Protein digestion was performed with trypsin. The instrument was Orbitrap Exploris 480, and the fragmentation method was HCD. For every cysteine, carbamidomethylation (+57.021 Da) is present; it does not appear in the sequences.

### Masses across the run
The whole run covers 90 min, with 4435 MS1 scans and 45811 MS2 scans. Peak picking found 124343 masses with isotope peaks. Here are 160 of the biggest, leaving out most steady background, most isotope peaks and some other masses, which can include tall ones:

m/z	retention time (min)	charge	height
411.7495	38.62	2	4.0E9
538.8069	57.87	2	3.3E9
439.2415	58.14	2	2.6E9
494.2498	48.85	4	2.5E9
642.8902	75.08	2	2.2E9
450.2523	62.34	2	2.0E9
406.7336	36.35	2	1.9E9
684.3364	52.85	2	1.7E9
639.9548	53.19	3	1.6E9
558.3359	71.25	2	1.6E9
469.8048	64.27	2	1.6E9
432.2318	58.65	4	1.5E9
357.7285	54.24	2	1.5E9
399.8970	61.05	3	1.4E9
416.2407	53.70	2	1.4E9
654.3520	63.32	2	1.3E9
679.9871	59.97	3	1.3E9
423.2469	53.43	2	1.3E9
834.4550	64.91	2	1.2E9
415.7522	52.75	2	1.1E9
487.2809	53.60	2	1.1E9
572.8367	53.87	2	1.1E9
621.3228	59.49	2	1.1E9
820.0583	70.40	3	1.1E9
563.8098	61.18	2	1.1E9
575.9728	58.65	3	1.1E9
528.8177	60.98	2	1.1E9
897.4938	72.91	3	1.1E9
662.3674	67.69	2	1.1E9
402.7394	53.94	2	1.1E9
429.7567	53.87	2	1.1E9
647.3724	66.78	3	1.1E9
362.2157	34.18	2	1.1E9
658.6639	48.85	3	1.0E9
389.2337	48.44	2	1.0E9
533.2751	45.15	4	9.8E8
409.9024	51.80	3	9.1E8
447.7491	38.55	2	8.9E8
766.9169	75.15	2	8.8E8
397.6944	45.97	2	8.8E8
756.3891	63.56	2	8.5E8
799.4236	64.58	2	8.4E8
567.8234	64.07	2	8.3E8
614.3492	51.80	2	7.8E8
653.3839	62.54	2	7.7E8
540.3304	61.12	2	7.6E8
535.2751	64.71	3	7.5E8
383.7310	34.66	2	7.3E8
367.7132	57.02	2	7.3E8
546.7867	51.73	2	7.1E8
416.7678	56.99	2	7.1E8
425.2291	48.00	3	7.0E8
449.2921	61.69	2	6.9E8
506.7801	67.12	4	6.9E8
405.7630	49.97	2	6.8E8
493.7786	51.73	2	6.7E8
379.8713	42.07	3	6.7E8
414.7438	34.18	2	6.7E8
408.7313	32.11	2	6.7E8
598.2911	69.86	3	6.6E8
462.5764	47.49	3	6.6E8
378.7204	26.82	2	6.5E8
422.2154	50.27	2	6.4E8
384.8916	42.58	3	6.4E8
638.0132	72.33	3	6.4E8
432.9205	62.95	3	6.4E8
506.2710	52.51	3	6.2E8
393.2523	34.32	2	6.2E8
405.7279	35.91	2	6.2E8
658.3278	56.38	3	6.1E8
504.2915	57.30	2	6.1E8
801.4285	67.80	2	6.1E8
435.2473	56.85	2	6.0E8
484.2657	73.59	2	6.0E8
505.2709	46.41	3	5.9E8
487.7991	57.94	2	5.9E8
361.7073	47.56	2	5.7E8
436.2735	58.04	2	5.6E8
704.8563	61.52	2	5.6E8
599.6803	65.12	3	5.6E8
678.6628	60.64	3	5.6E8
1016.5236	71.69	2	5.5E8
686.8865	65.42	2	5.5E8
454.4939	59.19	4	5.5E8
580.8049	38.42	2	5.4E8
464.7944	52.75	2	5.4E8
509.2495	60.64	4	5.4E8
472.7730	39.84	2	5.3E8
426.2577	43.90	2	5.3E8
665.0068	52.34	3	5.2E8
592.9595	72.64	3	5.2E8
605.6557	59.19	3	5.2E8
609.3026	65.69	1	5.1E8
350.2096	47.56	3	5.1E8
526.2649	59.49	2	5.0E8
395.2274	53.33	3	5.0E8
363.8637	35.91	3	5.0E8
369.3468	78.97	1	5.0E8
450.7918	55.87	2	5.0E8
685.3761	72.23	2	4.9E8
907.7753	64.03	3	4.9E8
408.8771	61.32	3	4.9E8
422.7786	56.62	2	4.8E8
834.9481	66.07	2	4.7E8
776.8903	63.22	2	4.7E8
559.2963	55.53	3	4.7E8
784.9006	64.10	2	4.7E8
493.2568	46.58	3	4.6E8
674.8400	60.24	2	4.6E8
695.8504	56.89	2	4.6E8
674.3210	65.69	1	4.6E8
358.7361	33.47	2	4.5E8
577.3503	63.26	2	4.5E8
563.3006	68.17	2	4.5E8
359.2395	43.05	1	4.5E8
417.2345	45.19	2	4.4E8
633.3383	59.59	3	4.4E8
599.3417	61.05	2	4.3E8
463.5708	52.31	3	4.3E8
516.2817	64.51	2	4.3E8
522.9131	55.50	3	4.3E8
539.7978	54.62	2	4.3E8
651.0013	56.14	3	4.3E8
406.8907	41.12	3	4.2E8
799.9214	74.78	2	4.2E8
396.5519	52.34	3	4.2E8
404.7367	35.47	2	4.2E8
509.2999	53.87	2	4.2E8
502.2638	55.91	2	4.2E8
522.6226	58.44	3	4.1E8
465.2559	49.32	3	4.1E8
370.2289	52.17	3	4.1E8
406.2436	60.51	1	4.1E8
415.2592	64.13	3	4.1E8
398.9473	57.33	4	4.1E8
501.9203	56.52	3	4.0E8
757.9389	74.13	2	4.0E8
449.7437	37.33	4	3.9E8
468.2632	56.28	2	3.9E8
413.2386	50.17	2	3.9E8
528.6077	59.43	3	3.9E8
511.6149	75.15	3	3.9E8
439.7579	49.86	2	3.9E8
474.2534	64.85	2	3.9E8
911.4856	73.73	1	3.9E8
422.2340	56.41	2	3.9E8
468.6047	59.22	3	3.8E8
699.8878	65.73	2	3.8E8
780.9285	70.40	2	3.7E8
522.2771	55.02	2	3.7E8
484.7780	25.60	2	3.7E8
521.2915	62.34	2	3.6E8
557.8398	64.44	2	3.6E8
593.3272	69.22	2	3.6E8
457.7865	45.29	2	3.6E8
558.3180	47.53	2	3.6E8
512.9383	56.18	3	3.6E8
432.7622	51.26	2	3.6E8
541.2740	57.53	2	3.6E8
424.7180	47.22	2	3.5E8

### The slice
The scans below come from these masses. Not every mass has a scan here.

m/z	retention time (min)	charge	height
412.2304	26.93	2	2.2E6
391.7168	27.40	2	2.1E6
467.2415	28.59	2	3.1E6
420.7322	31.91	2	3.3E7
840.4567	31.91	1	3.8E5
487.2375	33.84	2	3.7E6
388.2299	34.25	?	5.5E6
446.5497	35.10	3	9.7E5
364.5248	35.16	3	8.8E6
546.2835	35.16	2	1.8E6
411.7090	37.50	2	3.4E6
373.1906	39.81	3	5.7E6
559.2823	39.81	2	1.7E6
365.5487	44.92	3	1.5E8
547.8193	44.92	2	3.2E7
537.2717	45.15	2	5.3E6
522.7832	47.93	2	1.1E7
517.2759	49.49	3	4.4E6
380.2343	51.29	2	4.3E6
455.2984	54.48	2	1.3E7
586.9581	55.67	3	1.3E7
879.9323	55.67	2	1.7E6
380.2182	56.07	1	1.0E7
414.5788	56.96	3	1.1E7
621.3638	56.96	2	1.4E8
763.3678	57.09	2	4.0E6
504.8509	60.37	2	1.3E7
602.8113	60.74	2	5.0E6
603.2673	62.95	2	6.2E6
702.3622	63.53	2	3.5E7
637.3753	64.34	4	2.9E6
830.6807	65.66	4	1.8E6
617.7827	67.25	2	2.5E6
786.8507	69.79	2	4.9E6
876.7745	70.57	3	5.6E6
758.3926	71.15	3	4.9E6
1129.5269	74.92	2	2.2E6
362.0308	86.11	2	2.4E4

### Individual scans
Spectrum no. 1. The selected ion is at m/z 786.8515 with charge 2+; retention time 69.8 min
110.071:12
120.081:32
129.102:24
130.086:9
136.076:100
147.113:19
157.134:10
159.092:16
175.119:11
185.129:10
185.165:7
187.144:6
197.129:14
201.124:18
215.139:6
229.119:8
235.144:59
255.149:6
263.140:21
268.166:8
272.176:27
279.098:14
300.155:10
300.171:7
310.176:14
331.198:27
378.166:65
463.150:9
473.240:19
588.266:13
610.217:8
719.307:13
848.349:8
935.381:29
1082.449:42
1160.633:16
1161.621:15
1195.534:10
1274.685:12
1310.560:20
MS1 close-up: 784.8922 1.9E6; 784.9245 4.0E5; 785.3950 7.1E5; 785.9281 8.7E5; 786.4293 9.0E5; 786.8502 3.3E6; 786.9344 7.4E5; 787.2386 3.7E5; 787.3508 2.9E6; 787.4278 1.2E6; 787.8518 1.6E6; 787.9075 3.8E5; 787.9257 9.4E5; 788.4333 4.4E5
Assigned peaks: y1 (147.113), y2 (310.176), y3 (473.240), y4 (588.266), y5 (719.307), y6 (848.349), y7 (935.381), y8 (1082.449), y9 (1195.534), y10 (1310.560), b2 (263.140), b3 (378.166), y1-H2O (129.102), y1-NH3 (130.086), a2 (235.144), internal DI-CO (201.124), internal DI (229.119), internal YD (279.098), internal SEMD (463.150), imm. F (120.081), imm. Y (136.076)
Assignment: VYDIFSEMDYYK
Probability correct: 99%

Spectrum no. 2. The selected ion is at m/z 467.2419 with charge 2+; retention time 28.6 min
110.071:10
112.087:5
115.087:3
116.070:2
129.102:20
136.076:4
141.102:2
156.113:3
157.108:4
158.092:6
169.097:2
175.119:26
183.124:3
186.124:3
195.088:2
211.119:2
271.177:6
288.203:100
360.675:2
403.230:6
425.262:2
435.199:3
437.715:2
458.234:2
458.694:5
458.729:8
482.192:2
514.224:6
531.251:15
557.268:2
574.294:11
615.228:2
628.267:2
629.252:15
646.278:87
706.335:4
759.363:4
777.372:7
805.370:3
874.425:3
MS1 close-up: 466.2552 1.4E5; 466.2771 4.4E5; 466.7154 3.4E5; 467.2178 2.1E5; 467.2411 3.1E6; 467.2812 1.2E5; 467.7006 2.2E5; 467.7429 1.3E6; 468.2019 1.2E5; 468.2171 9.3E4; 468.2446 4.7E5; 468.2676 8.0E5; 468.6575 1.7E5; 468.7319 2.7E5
Assigned peaks: y1 (175.119), y2 (288.203), y3 (403.230), y6 (706.335), y7 (777.372), b5 (531.251), b6 (646.278), b7 (759.363), y1-H2O (157.108), y1-NH3 (158.092), y2-NH3 (271.177), b2-NH3 (211.119), b5-NH3 (514.224), b6-H2O (628.267), b6-NH3 (629.252), precursor-H2O^2 (458.234), precursor-NH3^2 (458.729), imm. R-NH3 (112.087)
Assignment: RATSDDLR
Probability correct: 99%

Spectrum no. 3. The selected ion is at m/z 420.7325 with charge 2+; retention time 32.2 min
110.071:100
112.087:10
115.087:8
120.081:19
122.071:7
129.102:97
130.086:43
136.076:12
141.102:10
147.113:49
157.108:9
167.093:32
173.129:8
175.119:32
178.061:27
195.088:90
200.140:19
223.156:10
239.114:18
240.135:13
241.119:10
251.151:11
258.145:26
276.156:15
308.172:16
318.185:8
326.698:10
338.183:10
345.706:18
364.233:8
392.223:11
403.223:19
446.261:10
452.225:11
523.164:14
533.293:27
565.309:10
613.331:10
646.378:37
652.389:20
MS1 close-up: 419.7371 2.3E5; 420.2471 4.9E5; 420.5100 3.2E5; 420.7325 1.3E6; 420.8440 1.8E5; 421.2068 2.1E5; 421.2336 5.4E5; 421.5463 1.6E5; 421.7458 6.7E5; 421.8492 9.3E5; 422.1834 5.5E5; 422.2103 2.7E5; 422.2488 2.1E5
Assigned peaks: y1 (147.113), y2 (276.156), y4 (446.261), y5 (533.293), y6 (646.378), y7^2 (392.223), b2 (195.088), b3 (308.172), b5 (452.225), b6 (565.309), y1-H2O (129.102), y1-NH3 (130.086), y2-H2O (258.145), a2 (167.093), internal HI-CO (223.156), internal HI (251.151), internal HIS (338.183), imm. H (110.071)
Assignment: GHISGIEK
Probability correct: 99%

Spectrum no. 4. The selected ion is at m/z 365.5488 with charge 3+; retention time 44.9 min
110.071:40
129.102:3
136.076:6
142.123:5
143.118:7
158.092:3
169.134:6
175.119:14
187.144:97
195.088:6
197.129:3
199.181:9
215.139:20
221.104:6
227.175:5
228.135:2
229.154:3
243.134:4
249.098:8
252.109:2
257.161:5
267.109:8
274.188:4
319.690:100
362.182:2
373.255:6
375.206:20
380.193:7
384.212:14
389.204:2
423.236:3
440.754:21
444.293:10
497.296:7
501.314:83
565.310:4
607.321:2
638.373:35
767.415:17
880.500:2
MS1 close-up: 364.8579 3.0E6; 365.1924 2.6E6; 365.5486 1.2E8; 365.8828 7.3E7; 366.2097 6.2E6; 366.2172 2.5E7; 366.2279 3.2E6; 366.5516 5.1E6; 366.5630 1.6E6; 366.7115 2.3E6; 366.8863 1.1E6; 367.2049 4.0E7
Assigned peaks: y1 (175.119), y2 (274.188), y3 (373.255), y4 (444.293), y5 (501.314), y6 (638.373), y6^2 (319.690), y7 (767.415), y7^2 (384.212), y8 (880.500), y8^2 (440.754), y9^2 (497.296), b2 (215.139), y1-NH3 (158.092), y2-NH3 (257.161), y7-H2O^2 (375.206), b2-H2O (197.129), a2 (187.144), internal HG (195.088), internal LL-CO (199.181), internal LL (227.175), internal GAV (228.135), internal LE (243.134), internal EH-H2O (249.098), internal EH (267.109), internal LEH-H2O (362.182), internal LEH (380.193), imm. H (110.071)
Assignment: TLLEHGAVVR
Probability correct: 99%

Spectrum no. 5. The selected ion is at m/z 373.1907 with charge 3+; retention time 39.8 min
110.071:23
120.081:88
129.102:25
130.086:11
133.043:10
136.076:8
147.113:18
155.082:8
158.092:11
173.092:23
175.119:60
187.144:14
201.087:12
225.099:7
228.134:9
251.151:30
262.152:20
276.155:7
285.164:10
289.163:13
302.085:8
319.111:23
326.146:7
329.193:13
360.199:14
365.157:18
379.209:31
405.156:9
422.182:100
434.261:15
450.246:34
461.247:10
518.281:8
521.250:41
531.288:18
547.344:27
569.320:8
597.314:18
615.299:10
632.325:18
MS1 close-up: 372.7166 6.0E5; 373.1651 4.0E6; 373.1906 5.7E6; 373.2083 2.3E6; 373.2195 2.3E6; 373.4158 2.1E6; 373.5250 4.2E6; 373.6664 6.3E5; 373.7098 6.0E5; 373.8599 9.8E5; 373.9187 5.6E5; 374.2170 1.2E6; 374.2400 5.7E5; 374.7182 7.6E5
Assigned peaks: y1 (175.119), y2 (262.152), y3 (422.182), y4 (521.250), b2 (251.151), b3 (379.209), b4 (450.246), b5 (597.314), y1-NH3 (158.092), y3-NH3 (405.156), y5-NH3^2 (326.146), a5 (569.320), imm. H (110.071), imm. F (120.081), imm. C(cam) (133.043)
Assignment: LHQAFVCSR
Probability correct: 99%

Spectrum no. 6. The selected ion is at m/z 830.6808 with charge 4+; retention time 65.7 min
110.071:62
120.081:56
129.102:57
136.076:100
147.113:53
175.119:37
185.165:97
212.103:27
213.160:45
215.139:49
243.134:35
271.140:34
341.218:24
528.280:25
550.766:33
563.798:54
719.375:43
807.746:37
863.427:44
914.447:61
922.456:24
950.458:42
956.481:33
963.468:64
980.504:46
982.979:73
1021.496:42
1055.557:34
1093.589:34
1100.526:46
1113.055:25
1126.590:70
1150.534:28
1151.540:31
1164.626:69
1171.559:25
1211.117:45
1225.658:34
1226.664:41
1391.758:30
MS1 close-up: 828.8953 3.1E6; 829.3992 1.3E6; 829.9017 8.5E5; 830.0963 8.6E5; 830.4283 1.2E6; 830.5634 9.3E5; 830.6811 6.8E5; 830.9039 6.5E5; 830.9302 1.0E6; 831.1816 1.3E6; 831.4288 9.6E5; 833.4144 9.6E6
Assigned peaks: y1 (175.119), y9 (963.468), y10 (1100.526), y10^2 (550.766), y11 (1171.559), y18^2 (914.447), y19^2 (982.979), y21^2 (1113.055), y23^2 (1211.117), y23^3 (807.746), y26^3 (922.456), b2 (213.160), b3 (341.218), a2 (185.165), internal GGP (212.103), internal TL (215.139), internal LE (243.134), imm. H (110.071), imm. F (120.081)
Assignment: LVQTLENTPVFIHGGPFANIAHGCNSVVATR
Probability correct: 90%

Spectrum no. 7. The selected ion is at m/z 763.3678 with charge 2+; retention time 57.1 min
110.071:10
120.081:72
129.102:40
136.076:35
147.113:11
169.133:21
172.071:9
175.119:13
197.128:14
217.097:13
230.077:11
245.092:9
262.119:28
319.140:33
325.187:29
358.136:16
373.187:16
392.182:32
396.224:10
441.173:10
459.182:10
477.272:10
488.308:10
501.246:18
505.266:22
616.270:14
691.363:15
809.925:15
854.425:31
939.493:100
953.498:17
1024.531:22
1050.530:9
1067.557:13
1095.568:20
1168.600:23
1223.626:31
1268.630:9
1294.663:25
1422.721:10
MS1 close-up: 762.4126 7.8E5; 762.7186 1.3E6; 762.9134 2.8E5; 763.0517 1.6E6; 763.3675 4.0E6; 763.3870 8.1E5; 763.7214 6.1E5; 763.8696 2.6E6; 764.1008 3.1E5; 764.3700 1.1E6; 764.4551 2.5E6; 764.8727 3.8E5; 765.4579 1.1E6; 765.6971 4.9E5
Assigned peaks: y1 (175.119), y3 (501.246), y4 (616.270), y7 (939.493), y8 (1067.557), y9 (1168.600), b2 (230.077), b3 (358.136), b4 (459.182), y8-NH3 (1050.530), b4-H2O (441.173), internal IDY (392.182), internal LIDY (505.266), imm. Y (136.076)
Assignment: NDQTQPLIDYYR
Probability correct: 99%

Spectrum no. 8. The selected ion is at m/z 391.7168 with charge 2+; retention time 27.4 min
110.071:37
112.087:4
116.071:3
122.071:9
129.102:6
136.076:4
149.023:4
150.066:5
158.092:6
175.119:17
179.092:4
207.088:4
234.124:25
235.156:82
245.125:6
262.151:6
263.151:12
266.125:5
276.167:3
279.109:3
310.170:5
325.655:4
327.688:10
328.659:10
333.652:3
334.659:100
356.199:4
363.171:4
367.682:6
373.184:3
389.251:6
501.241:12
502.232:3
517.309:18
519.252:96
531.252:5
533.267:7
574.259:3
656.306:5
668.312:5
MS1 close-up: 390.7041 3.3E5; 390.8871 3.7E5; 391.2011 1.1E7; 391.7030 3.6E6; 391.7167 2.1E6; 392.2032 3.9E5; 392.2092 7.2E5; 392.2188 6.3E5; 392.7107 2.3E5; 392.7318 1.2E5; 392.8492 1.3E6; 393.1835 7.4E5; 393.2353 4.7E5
Assigned peaks: y1 (175.119), y2 (276.167), y3 (389.251), y4 (517.309), y5^2 (327.688), y6^2 (356.199), b3 (266.125), y1-NH3 (158.092), imm. H (110.071), imm. R-NH3 (112.087)
Assignment: AGHQLTR
Probability correct: 99%

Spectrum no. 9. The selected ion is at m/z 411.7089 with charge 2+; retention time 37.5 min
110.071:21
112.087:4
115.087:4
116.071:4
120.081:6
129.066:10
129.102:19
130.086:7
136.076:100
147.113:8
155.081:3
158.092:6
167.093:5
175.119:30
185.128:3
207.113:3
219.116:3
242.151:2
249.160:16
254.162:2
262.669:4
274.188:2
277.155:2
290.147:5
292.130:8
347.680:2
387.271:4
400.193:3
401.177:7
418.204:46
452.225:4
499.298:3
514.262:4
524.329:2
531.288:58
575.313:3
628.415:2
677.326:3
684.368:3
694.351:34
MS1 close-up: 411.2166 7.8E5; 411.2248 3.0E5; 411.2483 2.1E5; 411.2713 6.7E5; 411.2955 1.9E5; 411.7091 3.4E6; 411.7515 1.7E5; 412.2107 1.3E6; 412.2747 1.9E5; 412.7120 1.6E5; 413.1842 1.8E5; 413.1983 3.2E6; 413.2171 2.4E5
Assigned peaks: y1 (175.119), y2 (290.147), y3 (418.204), y4 (531.288), y5 (694.351), y5^2 (347.680), b2 (129.066), b3 (292.130), y1-NH3 (158.092), y3-H2O (400.193), y3-NH3 (401.177), y4-NH3 (514.262), y5-NH3 (677.326), internal LQ (242.151), internal YL-CO (249.160), internal YL (277.155), imm. R-NH3 (112.087), imm. Y (136.076)
Assignment: GAYLQDR
Probability correct: 99%

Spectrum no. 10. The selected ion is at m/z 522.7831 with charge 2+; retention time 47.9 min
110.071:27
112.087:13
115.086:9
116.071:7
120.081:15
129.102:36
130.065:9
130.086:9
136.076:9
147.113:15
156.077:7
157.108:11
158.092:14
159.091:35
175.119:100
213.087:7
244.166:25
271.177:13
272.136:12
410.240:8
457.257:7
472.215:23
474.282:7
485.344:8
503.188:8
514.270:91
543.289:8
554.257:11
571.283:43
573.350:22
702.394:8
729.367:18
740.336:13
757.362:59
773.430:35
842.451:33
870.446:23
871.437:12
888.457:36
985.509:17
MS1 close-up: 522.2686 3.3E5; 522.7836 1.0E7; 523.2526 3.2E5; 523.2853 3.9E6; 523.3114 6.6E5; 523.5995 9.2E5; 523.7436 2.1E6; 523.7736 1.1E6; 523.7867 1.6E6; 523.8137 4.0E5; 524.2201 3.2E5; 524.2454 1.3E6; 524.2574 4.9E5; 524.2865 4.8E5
Assigned peaks: y1 (175.119), y3 (474.282), y4 (573.350), y5 (702.394), y6 (773.430), y7 (888.457), b2 (272.136), b4 (472.215), b5 (571.283), b6 (757.362), b7 (870.446), y1-H2O (157.108), y1-NH3 (158.092), y2-NH3 (271.177), y3-NH3 (457.257), y7-NH3 (871.437), b5-NH3 (554.257), b6-NH3 (740.336), a5 (543.289), a6 (729.367), a7 (842.451), precursor-NH3^2 (514.270), imm. R-NH3 (112.087), imm. W (159.091)
Assignment: RDAEVWIR
Probability correct: 99%

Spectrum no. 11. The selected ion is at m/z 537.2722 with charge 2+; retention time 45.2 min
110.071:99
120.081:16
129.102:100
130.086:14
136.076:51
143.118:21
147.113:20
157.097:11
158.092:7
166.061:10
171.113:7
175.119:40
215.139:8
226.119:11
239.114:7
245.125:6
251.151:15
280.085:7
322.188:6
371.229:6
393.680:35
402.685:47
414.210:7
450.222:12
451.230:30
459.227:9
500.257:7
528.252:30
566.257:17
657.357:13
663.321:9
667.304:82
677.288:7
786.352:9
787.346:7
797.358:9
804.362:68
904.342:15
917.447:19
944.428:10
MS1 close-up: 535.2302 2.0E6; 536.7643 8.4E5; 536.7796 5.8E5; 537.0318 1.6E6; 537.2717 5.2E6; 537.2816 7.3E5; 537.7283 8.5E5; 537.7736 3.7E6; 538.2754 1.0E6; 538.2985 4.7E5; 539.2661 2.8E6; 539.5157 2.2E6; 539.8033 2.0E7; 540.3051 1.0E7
Assigned peaks: y1 (175.119), y3 (451.230), y4 (566.257), y5 (667.304), y6 (804.362), y6^2 (402.685), y7 (917.447), y7^2 (459.227), b2 (157.097), y1-NH3 (158.092), y6-H2O (786.352), y6-H2O^2 (393.680), a2 (129.102), internal HT (239.114), internal IH (251.151), imm. H (110.071), imm. F (120.081)
Assignment: GVIHTDFER
Probability correct: 99%

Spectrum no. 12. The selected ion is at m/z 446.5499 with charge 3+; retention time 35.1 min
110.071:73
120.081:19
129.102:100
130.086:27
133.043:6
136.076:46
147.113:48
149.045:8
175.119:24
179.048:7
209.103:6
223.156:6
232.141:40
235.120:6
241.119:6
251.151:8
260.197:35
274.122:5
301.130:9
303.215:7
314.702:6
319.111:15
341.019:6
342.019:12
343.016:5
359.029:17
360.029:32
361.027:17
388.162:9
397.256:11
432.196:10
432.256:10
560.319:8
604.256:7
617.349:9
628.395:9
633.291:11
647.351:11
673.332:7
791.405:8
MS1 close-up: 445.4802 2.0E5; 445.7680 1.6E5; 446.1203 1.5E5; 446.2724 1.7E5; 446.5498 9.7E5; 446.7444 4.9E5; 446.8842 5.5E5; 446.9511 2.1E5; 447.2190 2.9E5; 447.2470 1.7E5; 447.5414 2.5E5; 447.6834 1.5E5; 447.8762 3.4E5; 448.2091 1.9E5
Assigned peaks: none
Assignment: not identified

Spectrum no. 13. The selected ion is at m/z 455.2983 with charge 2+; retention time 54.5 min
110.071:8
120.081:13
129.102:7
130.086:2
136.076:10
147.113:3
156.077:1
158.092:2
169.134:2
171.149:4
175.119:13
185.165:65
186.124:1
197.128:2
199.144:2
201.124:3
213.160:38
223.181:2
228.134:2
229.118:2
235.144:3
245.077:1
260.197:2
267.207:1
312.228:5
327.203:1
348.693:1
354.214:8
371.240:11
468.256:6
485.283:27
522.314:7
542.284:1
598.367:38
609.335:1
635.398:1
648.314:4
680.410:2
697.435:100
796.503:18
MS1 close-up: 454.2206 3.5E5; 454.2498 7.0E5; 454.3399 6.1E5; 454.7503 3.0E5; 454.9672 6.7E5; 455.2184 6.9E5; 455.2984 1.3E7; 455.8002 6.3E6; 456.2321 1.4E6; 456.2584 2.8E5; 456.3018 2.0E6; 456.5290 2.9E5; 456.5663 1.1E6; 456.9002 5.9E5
Assigned peaks: y1 (175.119), y3 (371.240), y4 (485.283), y5 (598.367), y6 (697.435), y7 (796.503), b2 (213.160), b3 (312.228), y1-NH3 (158.092), y3-NH3 (354.214), y4-NH3 (468.256), y6-NH3 (680.410), a2 (185.165), internal PV-CO (169.134), internal VV-CO (171.149), internal PV (197.128), internal VV (199.144), internal IN (228.134), internal VIN (327.203)
Assignment: IVVINPVR
Probability correct: 99%

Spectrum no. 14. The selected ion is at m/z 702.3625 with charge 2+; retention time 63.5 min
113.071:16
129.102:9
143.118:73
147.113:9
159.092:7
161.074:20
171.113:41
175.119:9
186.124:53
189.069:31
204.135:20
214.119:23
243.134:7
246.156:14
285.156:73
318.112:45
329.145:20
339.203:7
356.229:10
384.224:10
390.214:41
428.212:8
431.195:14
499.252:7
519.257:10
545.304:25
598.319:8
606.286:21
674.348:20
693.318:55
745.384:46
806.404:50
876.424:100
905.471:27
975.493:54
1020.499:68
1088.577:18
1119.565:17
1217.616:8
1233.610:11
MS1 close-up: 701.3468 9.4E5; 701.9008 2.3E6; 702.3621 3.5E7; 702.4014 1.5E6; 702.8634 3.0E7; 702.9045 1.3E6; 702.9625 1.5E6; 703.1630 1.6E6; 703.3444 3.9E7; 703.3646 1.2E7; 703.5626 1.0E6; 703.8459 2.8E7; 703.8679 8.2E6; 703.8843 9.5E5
Assigned peaks: y1 (147.113), y2 (204.135), y3 (390.214), y4 (519.257), y5 (606.286), y6 (693.318), y7 (806.404), y8 (905.471), y9 (1020.499), y10 (1119.565), y11 (1233.610), b2 (171.113), b3 (285.156), b4 (384.224), b5 (499.252), b6 (598.319), y1-H2O (129.102), y2-H2O (186.124), a2 (143.118), a4 (356.229), internal NV (214.119), internal NVD (329.145), internal NVDV (428.212), imm. W (159.092)
Assignment: GINVDVISSEWGK
Probability correct: 99%
Probable second peptide in the scan: GMELVMAEGLEAR (2+, m/z 703.34): y1 (175.119), b2 (189.069), y2 (246.156), b3 (318.112), b4 (431.195), y5 (545.304), y6 (674.348), y7 (745.384), y8 (876.424), y9 (975.493), y10 (1088.577), y11 (1217.616)

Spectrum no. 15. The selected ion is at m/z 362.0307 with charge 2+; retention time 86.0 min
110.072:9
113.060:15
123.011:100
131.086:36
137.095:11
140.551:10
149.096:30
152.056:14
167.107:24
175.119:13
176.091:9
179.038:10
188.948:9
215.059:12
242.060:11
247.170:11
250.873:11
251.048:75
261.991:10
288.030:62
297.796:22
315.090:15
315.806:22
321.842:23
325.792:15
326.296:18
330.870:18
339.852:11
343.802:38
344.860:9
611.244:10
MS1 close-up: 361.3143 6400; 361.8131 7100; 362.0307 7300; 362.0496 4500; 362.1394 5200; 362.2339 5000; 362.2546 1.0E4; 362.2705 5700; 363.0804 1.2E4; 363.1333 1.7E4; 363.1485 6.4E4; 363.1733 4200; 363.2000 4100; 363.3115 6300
Assigned peaks: none
Assignment: unidentified

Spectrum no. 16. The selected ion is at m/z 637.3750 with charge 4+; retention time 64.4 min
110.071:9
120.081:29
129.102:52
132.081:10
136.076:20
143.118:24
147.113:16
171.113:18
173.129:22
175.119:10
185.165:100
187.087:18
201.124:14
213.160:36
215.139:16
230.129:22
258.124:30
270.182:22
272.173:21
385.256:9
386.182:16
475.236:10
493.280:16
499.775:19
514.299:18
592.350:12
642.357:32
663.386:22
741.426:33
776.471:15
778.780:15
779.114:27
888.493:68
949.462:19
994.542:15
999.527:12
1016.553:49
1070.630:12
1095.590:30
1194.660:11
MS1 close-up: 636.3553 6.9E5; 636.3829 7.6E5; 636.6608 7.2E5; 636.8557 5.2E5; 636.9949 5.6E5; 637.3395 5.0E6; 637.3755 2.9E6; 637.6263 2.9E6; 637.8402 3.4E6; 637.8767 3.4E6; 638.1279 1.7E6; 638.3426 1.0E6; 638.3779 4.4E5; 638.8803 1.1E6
Assigned peaks: none
Assignment: not identified
Several fragments fit a peptide of similar m/z: AWQFVQELPR (2+, m/z 637.34): y1 (175.119), b2 (258.124), y2 (272.173), y3 (385.256), b3 (386.182), y4 (514.299), y5 (642.357), y6 (741.426), y7 (888.493), y8 (1016.553)

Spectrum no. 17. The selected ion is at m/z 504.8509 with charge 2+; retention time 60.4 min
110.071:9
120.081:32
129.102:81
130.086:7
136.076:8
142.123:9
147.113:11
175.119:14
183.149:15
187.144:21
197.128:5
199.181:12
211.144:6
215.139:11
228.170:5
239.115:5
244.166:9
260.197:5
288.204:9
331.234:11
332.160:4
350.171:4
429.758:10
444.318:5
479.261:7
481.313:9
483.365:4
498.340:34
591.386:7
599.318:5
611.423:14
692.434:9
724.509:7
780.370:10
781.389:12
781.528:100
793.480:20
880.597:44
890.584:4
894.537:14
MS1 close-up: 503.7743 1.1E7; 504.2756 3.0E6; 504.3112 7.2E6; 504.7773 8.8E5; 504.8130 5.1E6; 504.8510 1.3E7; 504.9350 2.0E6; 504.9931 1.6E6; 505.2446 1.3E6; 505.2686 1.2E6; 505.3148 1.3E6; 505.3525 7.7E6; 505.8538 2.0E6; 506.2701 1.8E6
Assigned peaks: y1 (175.119), y2 (288.204), y4 (498.340), y5 (611.423), y6 (724.509), y7 (781.528), y8 (880.597), b2 (228.170), y4-NH3 (481.313), b2-NH3 (211.144), b6-NH3 (591.386)
Assignment: KVGLIPILR
Probability correct: 99%

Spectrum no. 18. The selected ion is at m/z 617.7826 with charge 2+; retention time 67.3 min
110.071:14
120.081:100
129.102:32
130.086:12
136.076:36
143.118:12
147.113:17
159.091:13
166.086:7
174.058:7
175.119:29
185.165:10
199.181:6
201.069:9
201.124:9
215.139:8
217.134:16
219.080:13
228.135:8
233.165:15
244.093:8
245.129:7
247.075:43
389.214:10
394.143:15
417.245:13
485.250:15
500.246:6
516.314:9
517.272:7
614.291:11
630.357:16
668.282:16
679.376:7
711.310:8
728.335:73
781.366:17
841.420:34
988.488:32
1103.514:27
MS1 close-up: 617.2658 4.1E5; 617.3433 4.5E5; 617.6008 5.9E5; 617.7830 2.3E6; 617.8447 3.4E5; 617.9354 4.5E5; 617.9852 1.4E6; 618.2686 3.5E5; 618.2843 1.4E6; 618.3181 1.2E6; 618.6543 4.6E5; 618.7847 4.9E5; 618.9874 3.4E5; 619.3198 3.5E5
Assigned peaks: y1 (175.119), y3 (485.250), y4 (614.291), y5 (728.335), y6 (841.420), y7 (988.488), y8 (1103.514), b2 (247.075), b3 (394.143), y5-NH3 (711.310), a2 (219.080), internal IN (228.135), internal NE (244.093), imm. F (120.081), imm. Y (136.076)
Assignment: MDFINEYFR
Probability correct: 99%

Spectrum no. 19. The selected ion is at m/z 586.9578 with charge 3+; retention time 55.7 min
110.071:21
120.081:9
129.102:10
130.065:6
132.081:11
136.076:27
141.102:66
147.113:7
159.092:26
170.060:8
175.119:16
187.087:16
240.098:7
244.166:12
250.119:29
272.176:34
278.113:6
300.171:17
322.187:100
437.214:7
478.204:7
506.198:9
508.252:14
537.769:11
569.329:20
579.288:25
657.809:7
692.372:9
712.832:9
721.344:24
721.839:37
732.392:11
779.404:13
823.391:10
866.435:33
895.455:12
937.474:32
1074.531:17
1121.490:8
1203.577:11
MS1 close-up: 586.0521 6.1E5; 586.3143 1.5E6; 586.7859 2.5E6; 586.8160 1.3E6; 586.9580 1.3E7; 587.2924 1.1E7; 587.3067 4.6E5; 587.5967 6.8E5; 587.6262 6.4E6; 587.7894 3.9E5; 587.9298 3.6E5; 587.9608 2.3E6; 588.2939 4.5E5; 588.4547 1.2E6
Assigned peaks: y1 (175.119), y2 (322.187), y3 (437.214), y4 (508.252), y5 (579.288), y6 (692.372), y7 (779.404), y8 (866.435), y9 (937.474), y10 (1074.531), y10^2 (537.769), y11 (1203.577), y14^2 (823.391), b2 (300.171), y12-NH3^2 (657.809), y13-H2O^2 (721.344), y13-NH3^2 (721.839), a2 (272.176), imm. H (110.071), imm. F (120.081), imm. W (159.092)
Assignment: LWQQEHASSLAADFR
Probability correct: 99%

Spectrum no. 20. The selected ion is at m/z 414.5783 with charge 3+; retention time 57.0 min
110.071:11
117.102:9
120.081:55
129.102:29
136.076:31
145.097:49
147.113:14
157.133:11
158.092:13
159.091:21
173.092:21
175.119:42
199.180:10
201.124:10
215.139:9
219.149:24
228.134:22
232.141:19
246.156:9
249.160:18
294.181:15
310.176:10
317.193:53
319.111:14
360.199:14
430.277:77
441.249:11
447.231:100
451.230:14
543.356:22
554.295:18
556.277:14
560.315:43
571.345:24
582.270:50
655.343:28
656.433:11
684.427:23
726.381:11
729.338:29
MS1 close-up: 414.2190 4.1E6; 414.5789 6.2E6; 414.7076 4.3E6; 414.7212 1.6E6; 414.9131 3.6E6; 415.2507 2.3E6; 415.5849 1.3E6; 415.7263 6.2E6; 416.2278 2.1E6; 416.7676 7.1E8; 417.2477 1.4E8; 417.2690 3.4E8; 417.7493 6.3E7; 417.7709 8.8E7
Assigned peaks: y1 (175.119), y2 (246.156), y3 (317.193), y4 (430.277), y5 (543.356), b2 (228.134), y1-NH3 (158.092)
Assignment: VQIEAGTIIAAR
Probability correct: 99%
Probable second peptide in the scan: KISLELLSQGR (3+, m/z 415.25): y2 (232.141), y3 (360.199), y4 (447.231), y5 (560.315), b5 (571.345), b6 (684.427)

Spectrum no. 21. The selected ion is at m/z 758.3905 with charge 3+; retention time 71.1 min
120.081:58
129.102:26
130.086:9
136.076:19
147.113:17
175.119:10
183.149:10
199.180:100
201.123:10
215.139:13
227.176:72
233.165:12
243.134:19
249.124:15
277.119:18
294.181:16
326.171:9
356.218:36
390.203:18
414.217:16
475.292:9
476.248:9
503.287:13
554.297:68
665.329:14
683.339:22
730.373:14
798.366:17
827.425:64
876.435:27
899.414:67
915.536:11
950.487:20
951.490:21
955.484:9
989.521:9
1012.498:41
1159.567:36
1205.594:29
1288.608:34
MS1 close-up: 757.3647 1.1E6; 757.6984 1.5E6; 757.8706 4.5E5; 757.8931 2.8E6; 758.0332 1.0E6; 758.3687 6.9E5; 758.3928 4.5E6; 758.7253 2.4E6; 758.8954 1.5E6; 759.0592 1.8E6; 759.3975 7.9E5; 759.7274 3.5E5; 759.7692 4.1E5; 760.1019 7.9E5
Assigned peaks: y1 (175.119), y6 (730.373), y7 (827.425), y7^2 (414.217), y8 (955.484), b7 (876.435), b8 (989.521), b10 (1205.594), internal PDL (326.171), imm. F (120.081)
Assignment: SRFEWGLITDIQPPDLETR
Probability correct: 90%

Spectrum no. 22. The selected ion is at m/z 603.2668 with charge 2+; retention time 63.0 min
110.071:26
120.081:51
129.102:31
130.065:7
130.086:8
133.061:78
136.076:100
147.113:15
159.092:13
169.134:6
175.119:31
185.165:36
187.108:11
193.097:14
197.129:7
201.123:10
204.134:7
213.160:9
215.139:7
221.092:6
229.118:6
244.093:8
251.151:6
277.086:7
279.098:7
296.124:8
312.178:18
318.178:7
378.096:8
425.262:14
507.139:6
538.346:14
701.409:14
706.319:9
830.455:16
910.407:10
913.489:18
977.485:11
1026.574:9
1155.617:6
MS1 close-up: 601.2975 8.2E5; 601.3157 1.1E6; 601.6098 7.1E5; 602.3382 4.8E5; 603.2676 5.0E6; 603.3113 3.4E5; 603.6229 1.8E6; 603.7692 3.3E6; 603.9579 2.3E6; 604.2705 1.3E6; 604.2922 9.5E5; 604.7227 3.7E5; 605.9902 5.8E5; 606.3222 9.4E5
Assigned peaks: y1 (133.061), y2 (296.124), b5 (706.319), b7 (910.407), y2-NH3 (279.098), internal GY-CO (193.097), internal GY (221.092), imm. F (120.081), imm. Y (136.076), imm. W (159.092)
Assignment: KFDEWFGYN
Probability correct: 60%
Alternatives: anything else (confidence 40%)

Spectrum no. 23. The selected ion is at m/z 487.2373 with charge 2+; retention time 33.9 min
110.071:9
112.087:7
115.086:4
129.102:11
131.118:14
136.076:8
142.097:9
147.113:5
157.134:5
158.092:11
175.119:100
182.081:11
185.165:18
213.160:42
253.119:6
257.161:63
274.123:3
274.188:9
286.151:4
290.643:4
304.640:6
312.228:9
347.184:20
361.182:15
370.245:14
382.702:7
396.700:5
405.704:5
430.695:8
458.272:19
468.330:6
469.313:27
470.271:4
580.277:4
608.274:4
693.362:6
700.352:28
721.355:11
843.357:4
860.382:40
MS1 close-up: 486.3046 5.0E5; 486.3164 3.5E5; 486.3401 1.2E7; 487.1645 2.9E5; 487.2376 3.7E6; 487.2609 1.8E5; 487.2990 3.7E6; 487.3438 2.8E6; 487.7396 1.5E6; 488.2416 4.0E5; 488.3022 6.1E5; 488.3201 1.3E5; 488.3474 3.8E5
Assigned peaks: y1 (182.081), y2 (253.119), y6 (700.352), y7 (860.382), y7^2 (430.695), b2 (274.123), b6 (721.355), b6^2 (361.182), b7^2 (396.700), y7-NH3 (843.357), a6 (693.362), imm. H (110.071), imm. R-NH3 (112.087), imm. Y (136.076)
Assignment: ICGRPHAY
Probability correct: 60%
Alternatives: LCGRPHAY (confidence 30%)

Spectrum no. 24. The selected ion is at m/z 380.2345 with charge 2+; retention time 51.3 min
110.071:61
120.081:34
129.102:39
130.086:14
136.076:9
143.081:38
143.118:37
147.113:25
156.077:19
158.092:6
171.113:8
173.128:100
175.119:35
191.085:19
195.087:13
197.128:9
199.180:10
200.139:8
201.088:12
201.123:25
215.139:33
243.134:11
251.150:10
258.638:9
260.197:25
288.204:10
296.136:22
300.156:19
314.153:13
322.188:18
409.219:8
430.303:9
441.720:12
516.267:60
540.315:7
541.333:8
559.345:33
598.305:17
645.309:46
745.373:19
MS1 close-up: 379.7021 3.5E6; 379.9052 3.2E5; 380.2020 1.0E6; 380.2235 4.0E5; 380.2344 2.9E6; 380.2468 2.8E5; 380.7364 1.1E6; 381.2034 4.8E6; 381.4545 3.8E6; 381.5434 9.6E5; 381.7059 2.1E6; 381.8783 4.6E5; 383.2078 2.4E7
Assigned peaks: y1 (147.113), y2 (260.197), y4 (430.303), y5 (559.345), b2 (201.123), y1-H2O (129.102), y1-NH3 (130.086), y5-H2O (541.333), a2 (173.128), internal EAV (300.156)
Assignment: SLEAVLK
Probability correct: 90%

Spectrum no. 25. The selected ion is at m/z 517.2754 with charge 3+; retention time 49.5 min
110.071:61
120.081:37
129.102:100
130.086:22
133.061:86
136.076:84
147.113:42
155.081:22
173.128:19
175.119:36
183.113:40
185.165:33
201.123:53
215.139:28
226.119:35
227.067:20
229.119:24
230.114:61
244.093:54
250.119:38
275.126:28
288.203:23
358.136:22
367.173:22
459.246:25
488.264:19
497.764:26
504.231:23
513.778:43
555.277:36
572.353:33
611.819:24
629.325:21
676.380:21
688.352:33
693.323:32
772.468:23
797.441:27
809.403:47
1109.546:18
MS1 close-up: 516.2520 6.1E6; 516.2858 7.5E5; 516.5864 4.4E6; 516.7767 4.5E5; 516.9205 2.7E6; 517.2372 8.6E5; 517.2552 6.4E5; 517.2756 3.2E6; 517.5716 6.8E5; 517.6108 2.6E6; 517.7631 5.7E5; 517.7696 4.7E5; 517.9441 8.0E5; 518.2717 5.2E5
Assigned peaks: y1 (147.113), y6 (809.403), y8^2 (497.764), y9 (1109.546), y9^2 (555.277), y10^2 (611.819), b2 (229.119), y1-H2O (129.102), y1-NH3 (130.086), a2 (201.123), imm. Y (136.076)
Assignment: EVVIDGKYEEQIK
Probability correct: 99%

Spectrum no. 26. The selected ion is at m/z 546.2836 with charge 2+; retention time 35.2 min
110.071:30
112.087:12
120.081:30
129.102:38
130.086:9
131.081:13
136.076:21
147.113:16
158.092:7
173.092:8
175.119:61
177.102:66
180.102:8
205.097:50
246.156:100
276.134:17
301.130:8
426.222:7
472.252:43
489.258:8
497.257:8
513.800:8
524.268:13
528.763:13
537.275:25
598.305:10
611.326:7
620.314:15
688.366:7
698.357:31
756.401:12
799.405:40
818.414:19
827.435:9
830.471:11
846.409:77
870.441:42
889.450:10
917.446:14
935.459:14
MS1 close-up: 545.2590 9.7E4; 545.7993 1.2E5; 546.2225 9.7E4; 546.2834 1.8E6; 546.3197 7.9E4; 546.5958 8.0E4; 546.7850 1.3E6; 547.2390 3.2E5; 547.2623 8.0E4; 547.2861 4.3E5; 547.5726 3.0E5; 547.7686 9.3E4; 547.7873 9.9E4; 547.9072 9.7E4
Assigned peaks: y1 (175.119), y2 (246.156), y4 (472.252), b2 (205.097), b3 (276.134), b6 (620.314), b8 (846.409), b9 (917.446), y1-NH3 (158.092), y5-NH3 (611.326), y6-NH3 (698.357), y7-NH3 (799.405), y8-NH3 (870.441), a2 (177.102), a8 (818.414), a9 (889.450), precursor-H2O^2 (537.275), internal AT (173.092), imm. R-NH3 (112.087), imm. F (120.081)
Assignment: GFATSRPEAR
Probability correct: 99%

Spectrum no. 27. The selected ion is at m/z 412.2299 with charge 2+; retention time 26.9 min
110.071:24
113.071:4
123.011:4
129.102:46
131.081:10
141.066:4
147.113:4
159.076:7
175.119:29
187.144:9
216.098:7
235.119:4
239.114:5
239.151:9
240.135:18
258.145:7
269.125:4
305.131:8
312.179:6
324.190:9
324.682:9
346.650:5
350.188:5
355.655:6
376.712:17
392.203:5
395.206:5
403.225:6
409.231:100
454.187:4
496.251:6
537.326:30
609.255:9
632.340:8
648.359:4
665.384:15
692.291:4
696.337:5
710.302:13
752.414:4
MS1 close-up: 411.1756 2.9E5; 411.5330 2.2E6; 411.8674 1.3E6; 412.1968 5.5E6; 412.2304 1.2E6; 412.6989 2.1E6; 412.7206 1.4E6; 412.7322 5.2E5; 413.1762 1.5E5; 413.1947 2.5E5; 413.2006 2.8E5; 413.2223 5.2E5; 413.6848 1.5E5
Assigned peaks: y1 (175.119), y2 (312.179), y3 (409.231), y4 (537.326), y5 (665.384), y6 (752.414), y6^2 (376.712), b2 (159.076), y3-NH3 (392.203), y5-NH3 (648.359), y5-NH3^2 (324.682), b2-H2O (141.066), b3-H2O (269.125), a2 (131.081), precursor-H2O^2 (403.225), internal SQ (216.098), internal PH (235.119), imm. H (110.071)
Assignment: ASQKPHR
Probability correct: 99%

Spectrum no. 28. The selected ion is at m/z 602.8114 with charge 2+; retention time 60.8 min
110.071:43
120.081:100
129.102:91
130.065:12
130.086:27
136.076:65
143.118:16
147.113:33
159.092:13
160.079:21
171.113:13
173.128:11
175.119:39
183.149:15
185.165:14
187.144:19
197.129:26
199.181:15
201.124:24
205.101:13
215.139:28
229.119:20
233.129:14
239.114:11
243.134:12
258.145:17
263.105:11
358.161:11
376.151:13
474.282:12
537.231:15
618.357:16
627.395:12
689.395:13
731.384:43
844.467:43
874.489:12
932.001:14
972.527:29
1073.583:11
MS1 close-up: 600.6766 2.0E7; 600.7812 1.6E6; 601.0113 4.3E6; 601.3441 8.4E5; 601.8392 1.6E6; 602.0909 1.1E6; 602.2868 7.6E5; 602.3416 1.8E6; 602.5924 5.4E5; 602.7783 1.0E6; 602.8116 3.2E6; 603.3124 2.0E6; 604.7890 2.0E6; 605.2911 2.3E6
Assigned peaks: y1 (175.119), y3 (474.282), y5 (731.384), y6 (844.467), y7 (972.527), y8 (1073.583), a2 (205.101), imm. W (159.092)
Assignment: MTQIEQWIR
Probability correct: 99%

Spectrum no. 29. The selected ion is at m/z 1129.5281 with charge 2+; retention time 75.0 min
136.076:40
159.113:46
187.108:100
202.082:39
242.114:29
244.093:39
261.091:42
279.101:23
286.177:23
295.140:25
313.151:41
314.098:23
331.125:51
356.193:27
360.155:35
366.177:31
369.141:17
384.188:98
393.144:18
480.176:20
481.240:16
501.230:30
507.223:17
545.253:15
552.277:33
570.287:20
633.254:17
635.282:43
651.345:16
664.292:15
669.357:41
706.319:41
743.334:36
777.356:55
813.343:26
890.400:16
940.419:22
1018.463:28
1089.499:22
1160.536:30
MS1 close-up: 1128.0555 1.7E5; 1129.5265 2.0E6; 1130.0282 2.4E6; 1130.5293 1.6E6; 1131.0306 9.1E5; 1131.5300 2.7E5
Assigned peaks: none
Assignment: unassigned

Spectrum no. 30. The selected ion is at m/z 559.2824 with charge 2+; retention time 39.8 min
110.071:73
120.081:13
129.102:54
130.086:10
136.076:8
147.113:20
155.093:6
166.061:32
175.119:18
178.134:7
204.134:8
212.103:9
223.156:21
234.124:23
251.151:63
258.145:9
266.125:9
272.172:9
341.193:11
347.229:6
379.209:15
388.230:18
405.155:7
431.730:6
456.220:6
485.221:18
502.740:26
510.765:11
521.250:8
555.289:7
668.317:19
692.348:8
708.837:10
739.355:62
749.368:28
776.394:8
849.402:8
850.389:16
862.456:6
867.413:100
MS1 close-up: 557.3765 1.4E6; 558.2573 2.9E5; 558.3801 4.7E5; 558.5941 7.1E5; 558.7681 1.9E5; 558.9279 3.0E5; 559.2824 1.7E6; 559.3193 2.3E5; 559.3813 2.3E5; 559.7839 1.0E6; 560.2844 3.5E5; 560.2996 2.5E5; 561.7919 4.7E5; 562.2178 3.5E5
Same neutral mass as scan 5, in a different charge state and at about the same time. Recurring here: that scan's b2, b3, y1 and y4.
Assigned peaks: y1 (175.119), y4 (521.250), y5 (668.317), y6 (739.355), y7 (867.413), y8^2 (502.740), b2 (251.151), b3 (379.209), y3-NH3 (405.155), y7-H2O (849.402), y7-NH3 (850.389), a2 (223.156), internal HQ (266.125), imm. H (110.071), imm. F (120.081)
Assignment: LHQAFVCSR
Probability correct: 99%

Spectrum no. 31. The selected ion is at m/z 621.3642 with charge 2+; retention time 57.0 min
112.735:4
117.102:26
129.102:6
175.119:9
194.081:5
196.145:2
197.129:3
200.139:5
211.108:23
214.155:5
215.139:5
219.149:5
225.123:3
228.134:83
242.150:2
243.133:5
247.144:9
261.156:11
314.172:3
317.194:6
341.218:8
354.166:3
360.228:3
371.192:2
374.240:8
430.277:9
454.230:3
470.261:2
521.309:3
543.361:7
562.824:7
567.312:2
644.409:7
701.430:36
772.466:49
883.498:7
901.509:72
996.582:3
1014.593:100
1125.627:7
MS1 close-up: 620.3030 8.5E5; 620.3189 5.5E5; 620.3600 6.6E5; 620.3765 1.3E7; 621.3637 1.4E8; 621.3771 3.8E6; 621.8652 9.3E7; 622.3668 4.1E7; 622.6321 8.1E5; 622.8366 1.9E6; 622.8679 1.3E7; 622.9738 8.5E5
The same neutral mass as scan 20, at another charge and at about the same time. The peaks in common include that scan's b2, y1, y3, y4 and y5.
Assigned peaks: y1 (175.119), y3 (317.194), y4 (430.277), y5 (543.361), y6 (644.409), y7 (701.430), y8 (772.466), y9 (901.509), y10 (1014.593), b2 (228.134), b3 (341.218), b4 (470.261), y9-H2O (883.498), y11-NH3 (1125.627), y11-H2O^2 (562.824), b2-NH3 (211.108), a2 (200.139), internal TI-H2O (197.129), internal QI-CO (214.155), internal TI (215.139), internal IE-H2O (225.123), internal QI (242.150), internal IE (243.133), internal IEA (314.172), internal QIE (371.192)
Assignment: VQIEAGTIIAAR
Probability correct: 99%

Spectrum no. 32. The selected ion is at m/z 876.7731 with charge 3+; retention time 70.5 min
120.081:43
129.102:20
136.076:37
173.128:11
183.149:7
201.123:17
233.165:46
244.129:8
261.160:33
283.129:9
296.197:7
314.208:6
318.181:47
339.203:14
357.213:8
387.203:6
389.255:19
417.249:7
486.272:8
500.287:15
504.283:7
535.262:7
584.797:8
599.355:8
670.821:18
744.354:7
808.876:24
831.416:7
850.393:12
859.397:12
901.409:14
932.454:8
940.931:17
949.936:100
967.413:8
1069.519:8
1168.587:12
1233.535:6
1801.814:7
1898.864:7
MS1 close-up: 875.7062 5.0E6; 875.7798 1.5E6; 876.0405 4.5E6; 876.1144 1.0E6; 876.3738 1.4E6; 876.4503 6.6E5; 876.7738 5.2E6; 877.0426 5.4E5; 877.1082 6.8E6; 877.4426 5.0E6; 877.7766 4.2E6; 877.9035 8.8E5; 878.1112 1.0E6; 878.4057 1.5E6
Assigned peaks: y2 (283.129), y8 (967.413), y17 (1801.814), y17^2 (901.409), y18 (1898.864), y18^2 (949.936), b2 (261.160), b3 (318.181), b4 (417.249), b5 (504.283), y18-H2O^2 (940.931), b5-H2O (486.272), b6-H2O (599.355), a2 (233.165), a4 (389.255), internal SI-CO (173.128), internal SI (201.123), internal GVS (244.129), internal SII-H2O (296.197), internal SII (314.208), internal GVSI (357.213), imm. F (120.081), imm. Y (136.076)
Assignment: LFGVSIIPPGGSIGQHTHVGDFETY
Probability correct: 90%

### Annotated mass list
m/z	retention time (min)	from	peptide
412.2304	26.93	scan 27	ASQKPHR
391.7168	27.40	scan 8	AGHQLTR
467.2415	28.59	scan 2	RATSDDLR
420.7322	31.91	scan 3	GHISGIEK
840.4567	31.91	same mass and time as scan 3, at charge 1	GHISGIEK
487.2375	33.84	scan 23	ICGRPHAY (I or L uncertain)
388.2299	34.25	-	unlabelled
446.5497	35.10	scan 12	unlabelled
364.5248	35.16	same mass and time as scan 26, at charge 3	GFATSRPEAR
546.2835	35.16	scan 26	GFATSRPEAR
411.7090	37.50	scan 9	GAYLQDR
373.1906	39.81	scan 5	LHQAFVCSR
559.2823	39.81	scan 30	LHQAFVCSR
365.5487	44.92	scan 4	TLLEHGAVVR
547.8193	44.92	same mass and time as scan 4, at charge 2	TLLEHGAVVR
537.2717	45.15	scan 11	GVIHTDFER
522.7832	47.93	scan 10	RDAEVWIR
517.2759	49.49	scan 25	EVVIDGKYEEQIK
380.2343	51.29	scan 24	SLEAVLK
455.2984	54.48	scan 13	IVVINPVR
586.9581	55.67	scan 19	LWQQEHASSLAADFR
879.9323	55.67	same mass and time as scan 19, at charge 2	LWQQEHASSLAADFR
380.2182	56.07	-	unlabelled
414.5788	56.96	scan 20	VQIEAGTIIAAR
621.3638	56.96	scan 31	VQIEAGTIIAAR
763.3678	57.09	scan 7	NDQTQPLIDYYR
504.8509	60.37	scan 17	KVGLIPILR
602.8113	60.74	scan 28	MTQIEQWIR
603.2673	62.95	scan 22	KFDEWFGYN (uncertain)
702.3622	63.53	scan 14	GINVDVISSEWGK
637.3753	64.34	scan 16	unlabelled
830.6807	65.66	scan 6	LVQTLENTPVFIHGGPFANIAHGCNSVVATR
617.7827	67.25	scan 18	MDFINEYFR
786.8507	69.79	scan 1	VYDIFSEMDYYK
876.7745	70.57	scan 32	LFGVSIIPPGGSIGQHTHVGDFETY
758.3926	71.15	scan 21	SRFEWGLITDIQPPDLETR
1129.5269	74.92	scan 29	unlabelled
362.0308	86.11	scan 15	unlabelled